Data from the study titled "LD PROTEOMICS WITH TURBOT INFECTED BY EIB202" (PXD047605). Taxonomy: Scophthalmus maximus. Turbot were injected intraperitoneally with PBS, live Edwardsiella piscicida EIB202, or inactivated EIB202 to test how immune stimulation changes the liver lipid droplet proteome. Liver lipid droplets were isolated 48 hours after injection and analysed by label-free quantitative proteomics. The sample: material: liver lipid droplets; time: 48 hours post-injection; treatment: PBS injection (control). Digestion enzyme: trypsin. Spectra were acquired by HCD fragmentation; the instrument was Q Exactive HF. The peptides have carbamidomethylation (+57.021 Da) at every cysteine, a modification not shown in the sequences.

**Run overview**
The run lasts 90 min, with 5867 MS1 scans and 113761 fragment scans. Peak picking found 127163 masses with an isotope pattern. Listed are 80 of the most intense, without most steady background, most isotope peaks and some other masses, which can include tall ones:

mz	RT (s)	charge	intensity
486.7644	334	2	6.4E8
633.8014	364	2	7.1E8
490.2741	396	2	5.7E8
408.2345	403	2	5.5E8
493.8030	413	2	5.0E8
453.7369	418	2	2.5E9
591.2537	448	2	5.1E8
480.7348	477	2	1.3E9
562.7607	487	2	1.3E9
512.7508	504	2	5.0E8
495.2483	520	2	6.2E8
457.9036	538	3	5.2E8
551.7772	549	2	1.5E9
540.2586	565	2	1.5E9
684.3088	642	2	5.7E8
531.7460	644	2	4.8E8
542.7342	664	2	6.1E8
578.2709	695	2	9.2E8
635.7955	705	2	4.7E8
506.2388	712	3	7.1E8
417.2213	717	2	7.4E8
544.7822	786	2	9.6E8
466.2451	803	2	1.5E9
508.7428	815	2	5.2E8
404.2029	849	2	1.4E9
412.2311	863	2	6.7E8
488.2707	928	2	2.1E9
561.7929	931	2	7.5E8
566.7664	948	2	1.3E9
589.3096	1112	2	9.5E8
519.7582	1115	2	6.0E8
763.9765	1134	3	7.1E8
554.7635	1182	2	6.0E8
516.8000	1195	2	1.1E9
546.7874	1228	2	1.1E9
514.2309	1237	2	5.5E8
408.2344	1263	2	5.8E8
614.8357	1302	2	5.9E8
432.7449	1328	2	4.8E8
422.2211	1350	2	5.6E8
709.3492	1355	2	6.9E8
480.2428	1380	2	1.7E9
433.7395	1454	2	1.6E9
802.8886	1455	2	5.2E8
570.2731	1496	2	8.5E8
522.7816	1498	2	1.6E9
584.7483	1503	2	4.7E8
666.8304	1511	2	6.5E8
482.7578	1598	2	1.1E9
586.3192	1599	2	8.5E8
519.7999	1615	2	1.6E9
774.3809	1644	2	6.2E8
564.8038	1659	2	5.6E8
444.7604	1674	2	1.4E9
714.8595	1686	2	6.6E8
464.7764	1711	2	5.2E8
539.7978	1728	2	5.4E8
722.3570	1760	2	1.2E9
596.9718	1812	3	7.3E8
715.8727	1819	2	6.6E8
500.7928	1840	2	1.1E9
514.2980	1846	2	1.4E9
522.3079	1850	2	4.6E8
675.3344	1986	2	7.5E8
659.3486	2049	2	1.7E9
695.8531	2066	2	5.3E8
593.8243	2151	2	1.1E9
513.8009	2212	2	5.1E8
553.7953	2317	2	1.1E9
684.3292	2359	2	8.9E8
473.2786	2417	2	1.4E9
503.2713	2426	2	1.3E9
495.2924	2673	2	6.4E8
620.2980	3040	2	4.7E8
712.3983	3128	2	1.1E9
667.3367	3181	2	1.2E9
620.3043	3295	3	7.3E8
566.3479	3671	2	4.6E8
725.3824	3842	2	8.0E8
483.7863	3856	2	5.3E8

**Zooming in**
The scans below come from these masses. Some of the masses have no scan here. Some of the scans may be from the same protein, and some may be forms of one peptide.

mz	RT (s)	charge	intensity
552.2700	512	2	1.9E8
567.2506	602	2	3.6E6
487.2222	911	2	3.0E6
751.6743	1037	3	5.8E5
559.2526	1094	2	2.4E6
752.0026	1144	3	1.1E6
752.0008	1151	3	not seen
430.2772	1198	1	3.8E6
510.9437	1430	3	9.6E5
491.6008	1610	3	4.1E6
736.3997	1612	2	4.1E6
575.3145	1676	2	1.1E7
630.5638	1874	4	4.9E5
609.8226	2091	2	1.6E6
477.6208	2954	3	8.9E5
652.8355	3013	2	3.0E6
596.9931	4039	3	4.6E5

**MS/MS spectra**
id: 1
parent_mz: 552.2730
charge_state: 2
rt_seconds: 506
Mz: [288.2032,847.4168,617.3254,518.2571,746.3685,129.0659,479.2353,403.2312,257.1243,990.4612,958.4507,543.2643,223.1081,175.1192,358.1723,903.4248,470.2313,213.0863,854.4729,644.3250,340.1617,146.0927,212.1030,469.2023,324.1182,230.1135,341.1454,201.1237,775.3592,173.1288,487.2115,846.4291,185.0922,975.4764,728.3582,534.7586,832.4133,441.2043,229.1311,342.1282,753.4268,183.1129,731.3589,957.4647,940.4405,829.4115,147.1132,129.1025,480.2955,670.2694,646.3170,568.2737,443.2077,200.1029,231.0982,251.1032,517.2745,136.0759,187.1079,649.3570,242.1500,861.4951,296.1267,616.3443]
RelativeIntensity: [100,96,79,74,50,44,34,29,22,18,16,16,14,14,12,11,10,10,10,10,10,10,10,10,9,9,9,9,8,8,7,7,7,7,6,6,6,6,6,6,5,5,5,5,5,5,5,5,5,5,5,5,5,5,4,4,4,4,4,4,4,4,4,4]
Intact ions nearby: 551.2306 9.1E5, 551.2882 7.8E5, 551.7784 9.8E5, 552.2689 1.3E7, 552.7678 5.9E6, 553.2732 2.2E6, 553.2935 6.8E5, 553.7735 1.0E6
Hits:
1. AGQTEEPFPK | more likely than not, 80%
Fragment assignments: 147.1132 y1 | 617.3254 y5 | 746.3685 y6 | 847.4168 y7 | 975.4764 y8 | 129.0659 b2 | 257.1243 b3 | 358.1723 b4 | 487.2115 b5 | 129.1025 y1-H2O | 728.3582 y6-H2O | 829.4115 y7-H2O | 957.4647 y8-H2O | 958.4507 y8-NH3 | 479.2353 y8-H2O(2+) | 340.1617 b4-H2O | 341.1454 b4-NH3 | 469.2023 b5-H2O | 229.1311 a3 | 543.2643 precursor-H2O(2+) | 212.1030 internal-QT-H2O | 213.0863 internal-TE-H2O | 230.1135 internal-QT | 231.0982 internal-TE
Probably co-isolated: GAQTEVNDLR, charge 2, m/z 551.78; its peaks: 175.1192 y1 | 288.2032 y2 | 403.2312 y3 | 517.2745 y4 | 616.3443 y5 | 846.4291 y7

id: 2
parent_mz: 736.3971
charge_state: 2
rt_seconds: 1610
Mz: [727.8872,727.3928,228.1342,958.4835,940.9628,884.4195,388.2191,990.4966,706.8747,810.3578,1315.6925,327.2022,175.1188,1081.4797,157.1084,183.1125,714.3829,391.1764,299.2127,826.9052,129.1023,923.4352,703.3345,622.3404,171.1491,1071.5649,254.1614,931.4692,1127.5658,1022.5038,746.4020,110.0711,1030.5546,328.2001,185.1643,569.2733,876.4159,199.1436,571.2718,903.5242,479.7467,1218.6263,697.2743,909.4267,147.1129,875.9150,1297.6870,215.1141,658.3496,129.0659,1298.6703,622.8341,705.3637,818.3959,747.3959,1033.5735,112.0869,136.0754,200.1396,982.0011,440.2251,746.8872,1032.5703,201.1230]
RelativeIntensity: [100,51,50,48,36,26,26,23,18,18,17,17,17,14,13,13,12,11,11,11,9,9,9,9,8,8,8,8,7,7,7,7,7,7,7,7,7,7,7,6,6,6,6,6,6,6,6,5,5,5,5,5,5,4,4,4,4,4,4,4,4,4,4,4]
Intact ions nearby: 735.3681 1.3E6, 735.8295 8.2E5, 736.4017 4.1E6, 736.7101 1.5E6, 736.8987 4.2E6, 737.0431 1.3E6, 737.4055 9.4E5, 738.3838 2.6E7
Hits:
1. RPGEEGTVTSLLGR | highly likely, 90%
Fragment assignments: 175.1188 y1 | 903.5242 y9 | 1032.5703 y10 | 1218.6263 y12 | 1315.6925 y13 | 658.3496 y13(2+) | 254.1614 b2 | 440.2251 b4 | 569.2733 b5 | 1127.5658 b11 | 1297.6870 b13 | 157.1084 y1-H2O | 215.1141 y2-NH3 | 328.2001 y3-NH3 | 1298.6703 y13-NH3 | 909.4267 b9-H2O | 727.3928 precursor-H2O(2+) | 727.8872 precursor-NH3(2+) | 112.0869 imm. R-NH3 | 1033.5735 y10 13C
Probably co-isolated: GAVVIDCGINHIPDETKPSGK, charge 3, m/z 736.37; its peaks: 129.0659 b2 | 147.1129 y1 | 228.1342 b3 | 327.2022 b4 | 388.2191 y4 | 746.4020 y7 | 958.4835 y9 | 1071.5649 y10

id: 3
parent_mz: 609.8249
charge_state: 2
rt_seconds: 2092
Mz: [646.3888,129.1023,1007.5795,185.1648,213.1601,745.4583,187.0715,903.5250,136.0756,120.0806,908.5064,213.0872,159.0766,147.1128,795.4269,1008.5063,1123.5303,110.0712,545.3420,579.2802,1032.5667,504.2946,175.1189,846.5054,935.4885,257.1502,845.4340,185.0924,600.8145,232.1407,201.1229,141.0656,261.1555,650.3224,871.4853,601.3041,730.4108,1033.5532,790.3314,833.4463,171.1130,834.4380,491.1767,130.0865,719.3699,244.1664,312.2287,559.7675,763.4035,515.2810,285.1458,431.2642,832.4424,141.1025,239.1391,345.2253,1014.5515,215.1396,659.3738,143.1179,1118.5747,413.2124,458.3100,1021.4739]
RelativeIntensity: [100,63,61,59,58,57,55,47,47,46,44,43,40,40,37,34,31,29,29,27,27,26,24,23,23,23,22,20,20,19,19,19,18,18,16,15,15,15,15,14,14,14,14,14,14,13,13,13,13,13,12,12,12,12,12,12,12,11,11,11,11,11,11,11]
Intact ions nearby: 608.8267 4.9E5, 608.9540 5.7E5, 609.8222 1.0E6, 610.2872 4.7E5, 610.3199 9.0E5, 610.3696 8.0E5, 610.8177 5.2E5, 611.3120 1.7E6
Relative to scan 2, the neutral mass is about 253.14 Da lighter. Recurring here: scan 2's y1, y9 and y10.
Hits:
1. GEEGTVTSLLGR | highly likely, 90%
Fragment assignments: 175.1189 y1 | 232.1407 y2 | 345.2253 y3 | 458.3100 y4 | 545.3420 y5 | 646.3888 y6 | 745.4583 y7 | 846.5054 y8 | 903.5250 y9 | 1032.5667 y10 | 187.0715 b2 | 1014.5515 y10-H2O | 159.0766 a2 | 600.8145 precursor-H2O(2+) | 601.3041 precursor-NH3(2+)

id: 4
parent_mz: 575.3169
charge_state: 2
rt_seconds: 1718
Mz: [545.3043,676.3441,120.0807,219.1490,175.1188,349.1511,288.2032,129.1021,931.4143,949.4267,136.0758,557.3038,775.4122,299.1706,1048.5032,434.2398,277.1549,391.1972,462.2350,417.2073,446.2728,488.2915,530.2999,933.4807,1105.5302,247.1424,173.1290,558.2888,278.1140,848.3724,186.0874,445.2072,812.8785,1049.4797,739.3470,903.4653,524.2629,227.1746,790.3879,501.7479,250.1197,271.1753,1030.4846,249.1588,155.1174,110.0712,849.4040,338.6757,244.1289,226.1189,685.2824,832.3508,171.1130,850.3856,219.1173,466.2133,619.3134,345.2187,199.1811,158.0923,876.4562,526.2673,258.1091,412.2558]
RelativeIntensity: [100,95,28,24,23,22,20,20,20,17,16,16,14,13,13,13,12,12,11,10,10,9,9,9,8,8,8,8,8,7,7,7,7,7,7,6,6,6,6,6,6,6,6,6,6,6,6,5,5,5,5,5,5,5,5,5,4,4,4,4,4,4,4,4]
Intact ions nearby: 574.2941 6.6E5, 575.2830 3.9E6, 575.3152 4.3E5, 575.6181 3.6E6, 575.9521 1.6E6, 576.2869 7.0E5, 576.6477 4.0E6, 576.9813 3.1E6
Hits: not identified

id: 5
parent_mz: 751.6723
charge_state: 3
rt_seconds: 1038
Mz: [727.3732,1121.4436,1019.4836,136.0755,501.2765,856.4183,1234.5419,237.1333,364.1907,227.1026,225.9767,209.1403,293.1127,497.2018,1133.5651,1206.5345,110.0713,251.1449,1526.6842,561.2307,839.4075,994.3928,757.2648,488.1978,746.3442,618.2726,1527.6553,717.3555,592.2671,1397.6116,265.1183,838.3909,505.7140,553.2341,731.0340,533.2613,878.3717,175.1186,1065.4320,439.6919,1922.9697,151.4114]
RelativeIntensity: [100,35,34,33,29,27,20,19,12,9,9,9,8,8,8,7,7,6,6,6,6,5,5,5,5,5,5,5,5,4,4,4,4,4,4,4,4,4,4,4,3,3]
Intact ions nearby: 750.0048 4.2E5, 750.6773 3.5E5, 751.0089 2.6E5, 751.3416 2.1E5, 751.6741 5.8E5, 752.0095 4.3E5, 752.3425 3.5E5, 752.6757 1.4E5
Hits:
1. HVPEEDNGDQLYEPEPQTR | almost certain, 99%
Fragment assignments: 175.1186 y1 | 501.2765 y4 | 251.1449 y4(2+) | 727.3732 y6 | 364.1907 y6(2+) | 856.4183 y7 | 1019.4836 y8 | 237.1333 b2 | 592.2671 b5 | 878.3717 b8 | 439.6919 b8(2+) | 497.2018 b9(2+) | 1121.4436 b10 | 561.2307 b10(2+) | 1234.5419 b11 | 1397.6116 b12 | 838.3909 y7-H2O | 488.1978 b9-H2O(2+) | 209.1403 a2 | 227.1026 internal-PE | 265.1183 internal-YE-CO | 293.1127 internal-YE | 110.0713 imm. H | 136.0755 imm. Y

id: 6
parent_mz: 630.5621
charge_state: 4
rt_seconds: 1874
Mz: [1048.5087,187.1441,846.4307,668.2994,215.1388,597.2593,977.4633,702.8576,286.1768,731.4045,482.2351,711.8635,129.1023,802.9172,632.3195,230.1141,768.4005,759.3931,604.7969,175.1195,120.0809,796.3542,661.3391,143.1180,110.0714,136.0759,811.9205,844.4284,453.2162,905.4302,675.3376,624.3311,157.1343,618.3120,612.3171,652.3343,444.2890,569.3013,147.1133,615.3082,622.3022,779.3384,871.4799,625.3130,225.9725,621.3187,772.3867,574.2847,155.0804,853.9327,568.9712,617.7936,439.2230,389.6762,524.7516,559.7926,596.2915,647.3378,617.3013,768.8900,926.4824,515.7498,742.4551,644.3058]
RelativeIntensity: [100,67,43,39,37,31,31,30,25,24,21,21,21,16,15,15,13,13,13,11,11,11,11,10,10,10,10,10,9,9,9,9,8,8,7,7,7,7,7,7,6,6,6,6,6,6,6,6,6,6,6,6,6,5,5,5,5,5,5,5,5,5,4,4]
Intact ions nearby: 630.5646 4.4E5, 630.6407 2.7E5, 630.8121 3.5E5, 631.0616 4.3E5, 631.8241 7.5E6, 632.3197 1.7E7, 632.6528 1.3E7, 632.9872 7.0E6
Hits:
1. GLSNHFQVSHTITLSTQADSGYR | highly likely, 90%
Fragment assignments: 175.1195 y1 | 482.2351 y4 | 597.2593 y5 | 668.2994 y6 | 796.3542 y7 | 604.7969 b11(2+) | 661.3391 b12(2+) | 711.8635 b13(2+) | 768.4005 b14(2+) | 811.9205 b15(2+) | 926.4824 b17(2+) | 779.3384 y7-NH3 | 389.6762 y7-H2O(2+) | 647.3378 y12-H2O(2+) | 596.2915 b11-NH3(2+) | 652.3343 b12-H2O(2+) | 702.8576 b13-H2O(2+) | 759.3931 b14-H2O(2+) | 802.9172 b15-H2O(2+) | 853.9327 b16-NH3(2+) | 143.1180 a2 | 110.0714 imm. H | 120.0809 imm. F | 136.0759 imm. Y

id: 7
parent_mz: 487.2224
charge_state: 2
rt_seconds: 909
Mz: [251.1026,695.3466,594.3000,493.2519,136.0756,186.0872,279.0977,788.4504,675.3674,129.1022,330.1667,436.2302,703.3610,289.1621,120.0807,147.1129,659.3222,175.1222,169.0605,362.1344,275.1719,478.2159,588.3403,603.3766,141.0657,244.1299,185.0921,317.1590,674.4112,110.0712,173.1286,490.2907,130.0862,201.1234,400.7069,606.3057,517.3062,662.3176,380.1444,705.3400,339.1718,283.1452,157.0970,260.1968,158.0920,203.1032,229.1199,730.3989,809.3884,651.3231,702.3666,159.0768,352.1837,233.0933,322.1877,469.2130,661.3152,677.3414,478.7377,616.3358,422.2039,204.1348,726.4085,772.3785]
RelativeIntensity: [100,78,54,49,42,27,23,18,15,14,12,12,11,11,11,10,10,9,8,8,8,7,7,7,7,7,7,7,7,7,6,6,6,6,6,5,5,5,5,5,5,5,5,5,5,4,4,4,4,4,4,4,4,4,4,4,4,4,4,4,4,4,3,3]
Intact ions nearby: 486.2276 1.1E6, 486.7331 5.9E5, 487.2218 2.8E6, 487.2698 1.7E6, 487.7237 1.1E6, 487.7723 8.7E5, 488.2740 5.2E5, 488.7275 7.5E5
Hits:
1. DYTTGFGGR | almost certain, 99%
Fragment assignments: 289.1621 y3 | 436.2302 y4 | 493.2519 y5 | 594.3000 y6 | 695.3466 y7 | 279.0977 b2 | 380.1444 b3 | 158.0920 y1-NH3 | 677.3414 y7-H2O | 339.1718 y7-H2O(2+) | 362.1344 b3-H2O | 251.1026 a2 | 478.2159 precursor-H2O(2+) | 141.0657 internal-TG-H2O | 159.0768 internal-TG | 185.0921 internal-TT-H2O | 203.1032 internal-TT | 120.0807 imm. F | 136.0756 imm. Y

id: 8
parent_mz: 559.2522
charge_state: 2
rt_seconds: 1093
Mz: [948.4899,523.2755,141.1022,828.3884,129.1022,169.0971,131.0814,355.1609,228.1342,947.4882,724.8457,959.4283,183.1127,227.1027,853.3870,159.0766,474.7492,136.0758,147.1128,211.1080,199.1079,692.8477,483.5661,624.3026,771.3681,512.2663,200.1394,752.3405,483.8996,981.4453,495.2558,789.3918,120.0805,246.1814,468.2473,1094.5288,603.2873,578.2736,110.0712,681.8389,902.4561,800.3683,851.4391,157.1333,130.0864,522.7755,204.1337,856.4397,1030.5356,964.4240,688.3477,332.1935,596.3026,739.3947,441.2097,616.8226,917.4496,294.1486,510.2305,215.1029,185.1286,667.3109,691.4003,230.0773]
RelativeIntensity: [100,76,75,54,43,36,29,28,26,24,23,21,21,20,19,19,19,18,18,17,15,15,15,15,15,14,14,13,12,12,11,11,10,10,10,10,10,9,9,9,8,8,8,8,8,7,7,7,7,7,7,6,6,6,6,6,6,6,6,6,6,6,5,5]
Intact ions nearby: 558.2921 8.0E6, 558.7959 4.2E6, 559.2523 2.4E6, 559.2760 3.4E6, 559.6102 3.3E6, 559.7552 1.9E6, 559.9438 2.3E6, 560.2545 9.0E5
Hits:
1. SAMGFEYQGK | almost certain, 99%
Fragment assignments: 147.1128 y1 | 204.1337 y2 | 332.1935 y3 | 495.2558 y4 | 624.3026 y5 | 771.3681 y6 | 828.3884 y7 | 959.4283 y8 | 159.0766 b2 | 129.1022 y1-H2O | 130.0864 y1-NH3 | 131.0814 a2 | 120.0805 imm. F | 136.0758 imm. Y
Probably co-isolated: INPEQLQTSSHFM(ox)K, charge 3, m/z 559.28; its peaks: 228.1342 b2 | 294.1486 y2 | 578.2736 y4 | 752.3405 y6 | 853.3870 y7 | 981.4453 y8 | 1094.5288 y9

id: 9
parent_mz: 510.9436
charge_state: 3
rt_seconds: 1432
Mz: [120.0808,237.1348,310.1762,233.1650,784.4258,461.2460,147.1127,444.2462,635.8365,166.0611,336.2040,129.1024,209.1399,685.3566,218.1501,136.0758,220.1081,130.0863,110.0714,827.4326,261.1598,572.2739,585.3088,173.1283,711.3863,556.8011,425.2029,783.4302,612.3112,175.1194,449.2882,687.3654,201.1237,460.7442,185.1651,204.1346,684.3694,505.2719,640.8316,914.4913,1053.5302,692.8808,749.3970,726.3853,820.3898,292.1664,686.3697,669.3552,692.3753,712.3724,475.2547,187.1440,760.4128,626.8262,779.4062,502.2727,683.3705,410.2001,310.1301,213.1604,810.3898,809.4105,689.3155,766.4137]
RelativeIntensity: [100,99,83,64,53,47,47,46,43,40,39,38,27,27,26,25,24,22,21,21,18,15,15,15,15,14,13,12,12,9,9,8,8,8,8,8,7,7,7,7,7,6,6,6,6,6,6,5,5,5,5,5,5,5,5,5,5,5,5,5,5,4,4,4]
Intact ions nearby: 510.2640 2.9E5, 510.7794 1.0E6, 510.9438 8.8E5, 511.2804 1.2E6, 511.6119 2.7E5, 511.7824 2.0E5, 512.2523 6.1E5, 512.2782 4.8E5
Hits:
1. FLTGPTNLKDPEAK | almost certain, 99%
Fragment assignments: 147.1127 y1 | 218.1501 y2 | 444.2462 y4 | 687.3654 y6 | 914.4913 y8 | 556.8011 y10(2+) | 585.3088 y11(2+) | 635.8365 y12(2+) | 692.3753 y13(2+) | 261.1598 b2 | 129.1024 y1-H2O | 130.0863 y1-NH3 | 201.1237 y2-NH3 | 669.3552 y6-H2O | 783.4302 y7-NH3 | 626.8262 y12-H2O(2+) | 683.3705 y13-H2O(2+) | 827.4326 b8-NH3 | 233.1650 a2 | 505.2719 precursor-NH3(3+) | 120.0808 imm. F | 692.8808 y13(2+) 13C

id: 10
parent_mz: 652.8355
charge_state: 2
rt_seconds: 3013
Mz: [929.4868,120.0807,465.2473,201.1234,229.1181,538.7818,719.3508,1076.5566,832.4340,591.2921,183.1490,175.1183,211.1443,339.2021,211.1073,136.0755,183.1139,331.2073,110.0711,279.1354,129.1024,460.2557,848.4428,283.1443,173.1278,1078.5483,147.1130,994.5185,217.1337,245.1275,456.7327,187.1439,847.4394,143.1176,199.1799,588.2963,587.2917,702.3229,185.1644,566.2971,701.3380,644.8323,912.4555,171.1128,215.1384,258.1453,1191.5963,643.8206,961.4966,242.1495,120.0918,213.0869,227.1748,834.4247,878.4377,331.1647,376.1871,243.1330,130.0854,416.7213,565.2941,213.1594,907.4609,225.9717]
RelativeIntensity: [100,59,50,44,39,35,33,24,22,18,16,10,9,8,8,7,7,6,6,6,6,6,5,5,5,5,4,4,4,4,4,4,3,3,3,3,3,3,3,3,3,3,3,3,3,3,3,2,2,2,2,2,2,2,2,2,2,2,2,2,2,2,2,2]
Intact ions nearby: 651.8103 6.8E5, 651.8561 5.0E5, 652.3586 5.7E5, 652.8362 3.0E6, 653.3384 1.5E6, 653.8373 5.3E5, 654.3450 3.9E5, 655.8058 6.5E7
Hits:
1. EVFPLQMEGVR | almost certain, 99%
Fragment assignments: 175.1183 y1 | 331.2073 y3 | 460.2557 y4 | 591.2921 y5 | 719.3508 y6 | 832.4340 y7 | 416.7213 y7(2+) | 929.4868 y8 | 465.2473 y8(2+) | 1076.5566 y9 | 538.7818 y9(2+) | 229.1181 b2 | 376.1871 b3 | 701.3380 y6-H2O | 702.3229 y6-NH3 | 912.4555 y8-NH3 | 456.7327 y8-NH3(2+) | 211.1073 b2-H2O | 201.1234 a2 | 183.1490 internal-PL-CO | 211.1443 internal-PL | 217.1337 internal-FP-CO | 242.1495 internal-LQ | 245.1275 internal-FP | 339.2021 internal-PLQ | 120.0807 imm. F

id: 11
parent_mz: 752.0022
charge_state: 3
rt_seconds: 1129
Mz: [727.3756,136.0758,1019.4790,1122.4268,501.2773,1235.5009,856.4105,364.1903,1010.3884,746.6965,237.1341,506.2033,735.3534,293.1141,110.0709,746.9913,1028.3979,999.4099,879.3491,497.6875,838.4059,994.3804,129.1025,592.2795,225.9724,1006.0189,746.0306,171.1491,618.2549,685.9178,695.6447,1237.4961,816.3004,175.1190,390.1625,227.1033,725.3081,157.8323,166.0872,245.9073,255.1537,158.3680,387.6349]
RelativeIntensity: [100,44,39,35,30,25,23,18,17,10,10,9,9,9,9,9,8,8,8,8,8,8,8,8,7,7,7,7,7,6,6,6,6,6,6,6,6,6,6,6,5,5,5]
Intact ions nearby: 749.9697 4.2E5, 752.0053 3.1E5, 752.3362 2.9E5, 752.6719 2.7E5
Against scan 5, the neutral mass is about 0.99 Da heavier. Recurring here: scan 5's b2, b5, y1, y4, y6, y6(2+), y7 and y8. Shifted by that mass, divided by the ion's charge: that scan's b8 to 879.3491, b9(2+) to 497.6875, b10 to 1122.4268.
Hits:
1. HVPEEDN(deam)GDQLYEPEPQTR | highly likely, 95%
Fragment assignments: 175.1190 y1 | 501.2773 y4 | 727.3756 y6 | 364.1903 y6(2+) | 856.4105 y7 | 1019.4790 y8 | 237.1341 b2 | 592.2795 b5 | 879.3491 b8 | 994.3804 b9 | 497.6875 b9(2+) | 1122.4268 b10 | 1235.5009 b11 | 618.2549 b11(2+) | 838.4059 y7-H2O | 227.1033 internal-PE | 293.1141 internal-YE | 390.1625 internal-YEP | 110.0709 imm. H | 136.0758 imm. Y

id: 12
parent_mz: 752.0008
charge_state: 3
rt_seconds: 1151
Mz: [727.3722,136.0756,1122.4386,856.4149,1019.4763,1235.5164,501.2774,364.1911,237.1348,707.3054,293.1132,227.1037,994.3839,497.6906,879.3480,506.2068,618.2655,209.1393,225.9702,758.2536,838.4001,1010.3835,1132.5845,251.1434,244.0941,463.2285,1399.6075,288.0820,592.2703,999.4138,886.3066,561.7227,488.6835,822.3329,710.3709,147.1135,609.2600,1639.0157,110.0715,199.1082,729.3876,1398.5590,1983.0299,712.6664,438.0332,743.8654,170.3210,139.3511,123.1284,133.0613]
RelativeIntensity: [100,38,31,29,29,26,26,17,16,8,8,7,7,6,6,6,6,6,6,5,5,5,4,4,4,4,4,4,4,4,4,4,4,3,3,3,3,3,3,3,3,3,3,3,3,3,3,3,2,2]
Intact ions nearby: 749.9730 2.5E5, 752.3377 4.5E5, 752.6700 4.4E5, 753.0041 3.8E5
The same precursor as scan 11 and at about the same time. The peaks in common include scan 11's b10, b11, b11(2+), y4, y6, y6(2+), y7 and y8.
Hits:
1. HVPEEDN(deam)GDQLYEPEPQTR | almost certain, 99%
Fragment assignments: 501.2774 y4 | 251.1434 y4(2+) | 727.3722 y6 | 364.1911 y6(2+) | 856.4149 y7 | 1019.4763 y8 | 1132.5845 y9 | 237.1348 b2 | 463.2285 b4 | 592.2703 b5 | 707.3054 b6 | 822.3329 b7 | 879.3480 b8 | 994.3839 b9 | 497.6906 b9(2+) | 1122.4386 b10 | 561.7227 b10(2+) | 1235.5164 b11 | 618.2655 b11(2+) | 1398.5590 b12 | 838.4001 y7-H2O | 488.6835 b9-H2O(2+) | 609.2600 b11-H2O(2+) | 209.1393 a2 | 199.1082 internal-PE-CO | 227.1037 internal-PE | 244.0941 internal-DQ | 288.0820 internal-DN(deam)G | 293.1132 internal-YE | 110.0715 imm. H | 136.0756 imm. Y

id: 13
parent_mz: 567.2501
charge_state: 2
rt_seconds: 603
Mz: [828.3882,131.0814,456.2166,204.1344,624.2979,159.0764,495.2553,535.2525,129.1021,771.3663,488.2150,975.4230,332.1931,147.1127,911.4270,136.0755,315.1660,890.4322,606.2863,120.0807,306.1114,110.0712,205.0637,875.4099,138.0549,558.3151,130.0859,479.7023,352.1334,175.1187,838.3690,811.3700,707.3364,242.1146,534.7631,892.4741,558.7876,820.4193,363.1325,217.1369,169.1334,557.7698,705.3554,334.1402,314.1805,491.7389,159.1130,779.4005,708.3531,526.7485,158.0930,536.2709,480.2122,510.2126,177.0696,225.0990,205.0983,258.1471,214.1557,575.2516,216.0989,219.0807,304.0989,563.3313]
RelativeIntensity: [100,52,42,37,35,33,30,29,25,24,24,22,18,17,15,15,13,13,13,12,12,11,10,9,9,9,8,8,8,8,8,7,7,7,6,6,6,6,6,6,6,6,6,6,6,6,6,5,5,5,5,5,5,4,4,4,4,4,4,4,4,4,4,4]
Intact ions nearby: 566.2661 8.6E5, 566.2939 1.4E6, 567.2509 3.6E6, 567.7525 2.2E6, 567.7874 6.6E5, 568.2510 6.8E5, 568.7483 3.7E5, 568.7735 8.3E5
Relative to scan 8, the neutral mass is about 16.00 Da heavier. Shared peaks include scan 8's b2, y1, y2, y3, y4, y5, y6 and y7. Moved by the same mass: that scan's y8 to 975.4230.
Hits:
1. SAM(ox)GFEYQGK | almost certain, 99%
Fragment assignments: 147.1127 y1 | 204.1344 y2 | 332.1931 y3 | 495.2553 y4 | 624.2979 y5 | 771.3663 y6 | 828.3882 y7 | 975.4230 y8 | 488.2150 y8(2+) | 159.0764 b2 | 306.1114 b3 | 363.1325 b4 | 129.1021 y1-H2O | 130.0859 y1-NH3 | 314.1805 y3-H2O | 315.1660 y3-NH3 | 606.2863 y5-H2O | 911.4270 y8-CH4SO | 456.2166 y8-CH4SO(2+) | 479.7023 y8-NH3(2+) | 242.1146 b3-CH4SO | 131.0814 a2 | 535.2525 precursor-CH4SO(2+) | 177.0696 internal-M(ox)G-CO | 205.0637 internal-M(ox)G | 205.0983 internal-GF | 219.0807 internal-AM(ox) | 334.1402 internal-GFE | 352.1334 internal-M(ox)GF | 120.0807 imm. F | 136.0755 imm. Y

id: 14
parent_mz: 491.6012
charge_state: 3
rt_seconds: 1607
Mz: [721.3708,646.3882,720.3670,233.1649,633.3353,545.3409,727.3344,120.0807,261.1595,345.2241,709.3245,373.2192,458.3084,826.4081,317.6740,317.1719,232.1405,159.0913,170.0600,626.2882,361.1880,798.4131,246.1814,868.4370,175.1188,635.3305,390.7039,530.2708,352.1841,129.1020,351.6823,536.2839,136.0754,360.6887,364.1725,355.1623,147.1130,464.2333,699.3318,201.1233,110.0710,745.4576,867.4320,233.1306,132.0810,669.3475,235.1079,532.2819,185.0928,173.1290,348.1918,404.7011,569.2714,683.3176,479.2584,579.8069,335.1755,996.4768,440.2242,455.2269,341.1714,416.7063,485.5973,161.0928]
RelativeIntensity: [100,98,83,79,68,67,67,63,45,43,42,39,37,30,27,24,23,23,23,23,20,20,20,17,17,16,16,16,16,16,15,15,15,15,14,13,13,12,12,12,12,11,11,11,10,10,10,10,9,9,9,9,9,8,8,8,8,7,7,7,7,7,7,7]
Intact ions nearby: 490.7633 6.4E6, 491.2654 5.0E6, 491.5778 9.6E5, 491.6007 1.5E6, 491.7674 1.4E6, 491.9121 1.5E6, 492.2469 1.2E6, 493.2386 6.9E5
Hits:
1. RPGEEGTVTSLLGR with an M+1 precursor | almost certain, 99%
Fragment assignments: 175.1188 y1 | 232.1405 y2 | 345.2241 y3 | 458.3084 y4 | 545.3409 y5 | 646.3882 y6 | 745.4576 y7 | 440.2242 b4 | 569.2714 b5 | 626.2882 b6 | 727.3344 b7 | 364.1725 b7(2+) | 826.4081 b8 | 464.2333 b9(2+) | 709.3245 b7-H2O | 404.7011 b8-H2O(2+) | 455.2269 b9-H2O(2+) | 996.4768 b10-H2O | 798.4131 a8

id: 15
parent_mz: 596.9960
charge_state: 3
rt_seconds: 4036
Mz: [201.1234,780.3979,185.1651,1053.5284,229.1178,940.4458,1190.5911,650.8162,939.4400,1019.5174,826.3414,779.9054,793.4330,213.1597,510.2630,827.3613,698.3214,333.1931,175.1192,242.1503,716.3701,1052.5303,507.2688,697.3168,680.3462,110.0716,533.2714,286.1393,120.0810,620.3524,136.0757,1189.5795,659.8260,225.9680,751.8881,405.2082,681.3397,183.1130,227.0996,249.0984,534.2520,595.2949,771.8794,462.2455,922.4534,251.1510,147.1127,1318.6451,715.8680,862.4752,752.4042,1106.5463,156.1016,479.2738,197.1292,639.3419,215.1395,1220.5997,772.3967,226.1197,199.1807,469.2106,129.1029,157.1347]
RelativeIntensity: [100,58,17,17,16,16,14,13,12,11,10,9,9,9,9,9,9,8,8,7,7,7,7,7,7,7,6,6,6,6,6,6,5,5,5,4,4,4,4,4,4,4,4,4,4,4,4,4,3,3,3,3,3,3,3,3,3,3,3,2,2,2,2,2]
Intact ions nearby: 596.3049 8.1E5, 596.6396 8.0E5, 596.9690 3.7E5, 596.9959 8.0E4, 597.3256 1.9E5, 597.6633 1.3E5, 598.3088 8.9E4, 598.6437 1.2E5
Hits:
1. IVAATLNSPELFAEWK | highly likely, 90%
Fragment assignments: 147.1127 y1 | 333.1931 y2 | 533.2714 y4 | 680.3462 y5 | 793.4330 y6 | 922.4534 y7 | 1019.5174 y8 | 510.2630 y8(2+) | 1106.5463 y9 | 1220.5997 y10 | 213.1597 b2 | 129.1029 y1-H2O | 779.9054 y14-H2O(2+) | 780.3979 y14-NH3(2+) | 185.1651 a2 | 242.1503 internal-VAA | 120.0810 imm. F
Probably co-isolated: DLGAIQHLLEYETER, charge 3, m/z 596.30; its peaks: 175.1192 y1 | 229.1178 b2 | 286.1393 b3 | 405.2082 y3 | 534.2520 y4 | 697.3168 y5 | 939.4400 y7 | 1052.5303 y8 | 1189.5795 y9

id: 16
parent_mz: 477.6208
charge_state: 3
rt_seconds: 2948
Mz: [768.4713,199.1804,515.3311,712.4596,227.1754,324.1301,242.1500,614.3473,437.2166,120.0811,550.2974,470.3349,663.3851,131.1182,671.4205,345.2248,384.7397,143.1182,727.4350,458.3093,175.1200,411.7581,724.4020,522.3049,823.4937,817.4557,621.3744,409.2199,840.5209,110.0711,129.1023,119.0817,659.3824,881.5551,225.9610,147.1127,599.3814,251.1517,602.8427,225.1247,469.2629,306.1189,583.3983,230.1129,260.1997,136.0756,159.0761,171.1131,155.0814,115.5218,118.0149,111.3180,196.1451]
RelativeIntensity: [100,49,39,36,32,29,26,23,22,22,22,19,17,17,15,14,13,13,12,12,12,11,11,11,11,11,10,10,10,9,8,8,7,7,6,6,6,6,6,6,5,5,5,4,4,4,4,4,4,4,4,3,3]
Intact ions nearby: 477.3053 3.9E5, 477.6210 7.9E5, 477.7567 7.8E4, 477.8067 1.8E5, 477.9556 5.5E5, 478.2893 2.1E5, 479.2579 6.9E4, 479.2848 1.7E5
Hits:
1. LLADHIPGVGLVAR | almost certain, 99%
Fragment assignments: 175.1200 y1 | 345.2248 y3 | 458.3093 y4 | 515.3311 y5 | 671.4205 y7 | 768.4713 y8 | 384.7397 y8(2+) | 881.5551 y9 | 602.8427 y12(2+) | 659.3824 y13(2+) | 227.1754 b2 | 550.2974 b5 | 663.3851 b6 | 817.4557 b8 | 199.1804 a2 | 522.3049 a5 | 143.1182 internal-GL-CO | 155.0814 internal-PG | 171.1131 internal-GL | 251.1517 internal-HI | 324.1301 internal-ADH | 437.2166 internal-LADH | 110.0711 imm. H

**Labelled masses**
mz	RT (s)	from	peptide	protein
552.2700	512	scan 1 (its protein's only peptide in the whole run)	AGQTEEPFPK (uncertain)	Death domain-containing protein (A0A6A4SJA4), if the peptide is right (rests on one peptide)
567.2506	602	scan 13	SAM(ox)GFEYQGK	SH3 domain-containing protein (A0A6A4RQB3)
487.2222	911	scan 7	DYTTGFGGR	SH3 domain-containing protein (A0A6A4RQB3)
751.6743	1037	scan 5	HVPEEDNGDQLYEPEPQTR	SH3 domain-containing protein (A0A6A4RQB3)
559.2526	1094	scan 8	SAMGFEYQGK	SH3 domain-containing protein (A0A6A4RQB3)
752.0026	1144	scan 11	HVPEEDN(deam)GDQLYEPEPQTR	SH3 domain-containing protein (A0A6A4RQB3)
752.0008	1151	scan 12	HVPEEDN(deam)GDQLYEPEPQTR	SH3 domain-containing protein (A0A6A4RQB3)
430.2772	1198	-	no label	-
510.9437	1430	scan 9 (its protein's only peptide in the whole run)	FLTGPTNLKDPEAK	EF-hand domain-containing protein (A0A6A4RT91) (rests on one peptide)
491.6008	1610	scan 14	RPGEEGTVTSLLGR with an M+1 precursor	Mitochondrial import receptor subunit TOM40-like (A0A6A4TUB3)
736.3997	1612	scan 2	RPGEEGTVTSLLGR	Mitochondrial import receptor subunit TOM40-like (A0A6A4TUB3)
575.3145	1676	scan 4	no label	-
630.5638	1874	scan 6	GLSNHFQVSHTITLSTQADSGYR	Mitochondrial import receptor subunit TOM40-like (A0A6A4TUB3)
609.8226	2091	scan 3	GEEGTVTSLLGR	Mitochondrial import receptor subunit TOM40-like (A0A6A4TUB3)
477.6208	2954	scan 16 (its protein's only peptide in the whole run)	LLADHIPGVGLVAR	Peroxisomal membrane protein PEX16 (A0A2U9BAR5) (rests on one peptide)
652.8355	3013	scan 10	EVFPLQMEGVR	Mitochondrial import receptor subunit TOM40-like (A0A6A4TUB3)
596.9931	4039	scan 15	IVAATLNSPELFAEWK	Aspartate aminotransferase (A0A6A4S5B4)

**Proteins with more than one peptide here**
- Scans 2, 3, 6, 10 and 14: 4 peptides of Mitochondrial import receptor subunit TOM40-like (F2P81_002111, A0A6A4TUB3). These scans cover residues 111-121, 127-149 and 259-272 of its 380 residues.
- Scans 5, 7, 8, 11, 12 and 13: 3 peptides of SH3 domain-containing protein (F2P81_025391, A0A6A4RQB3). These scans cover residues 152-160, 212-221 and 323-341 of its 426 residues.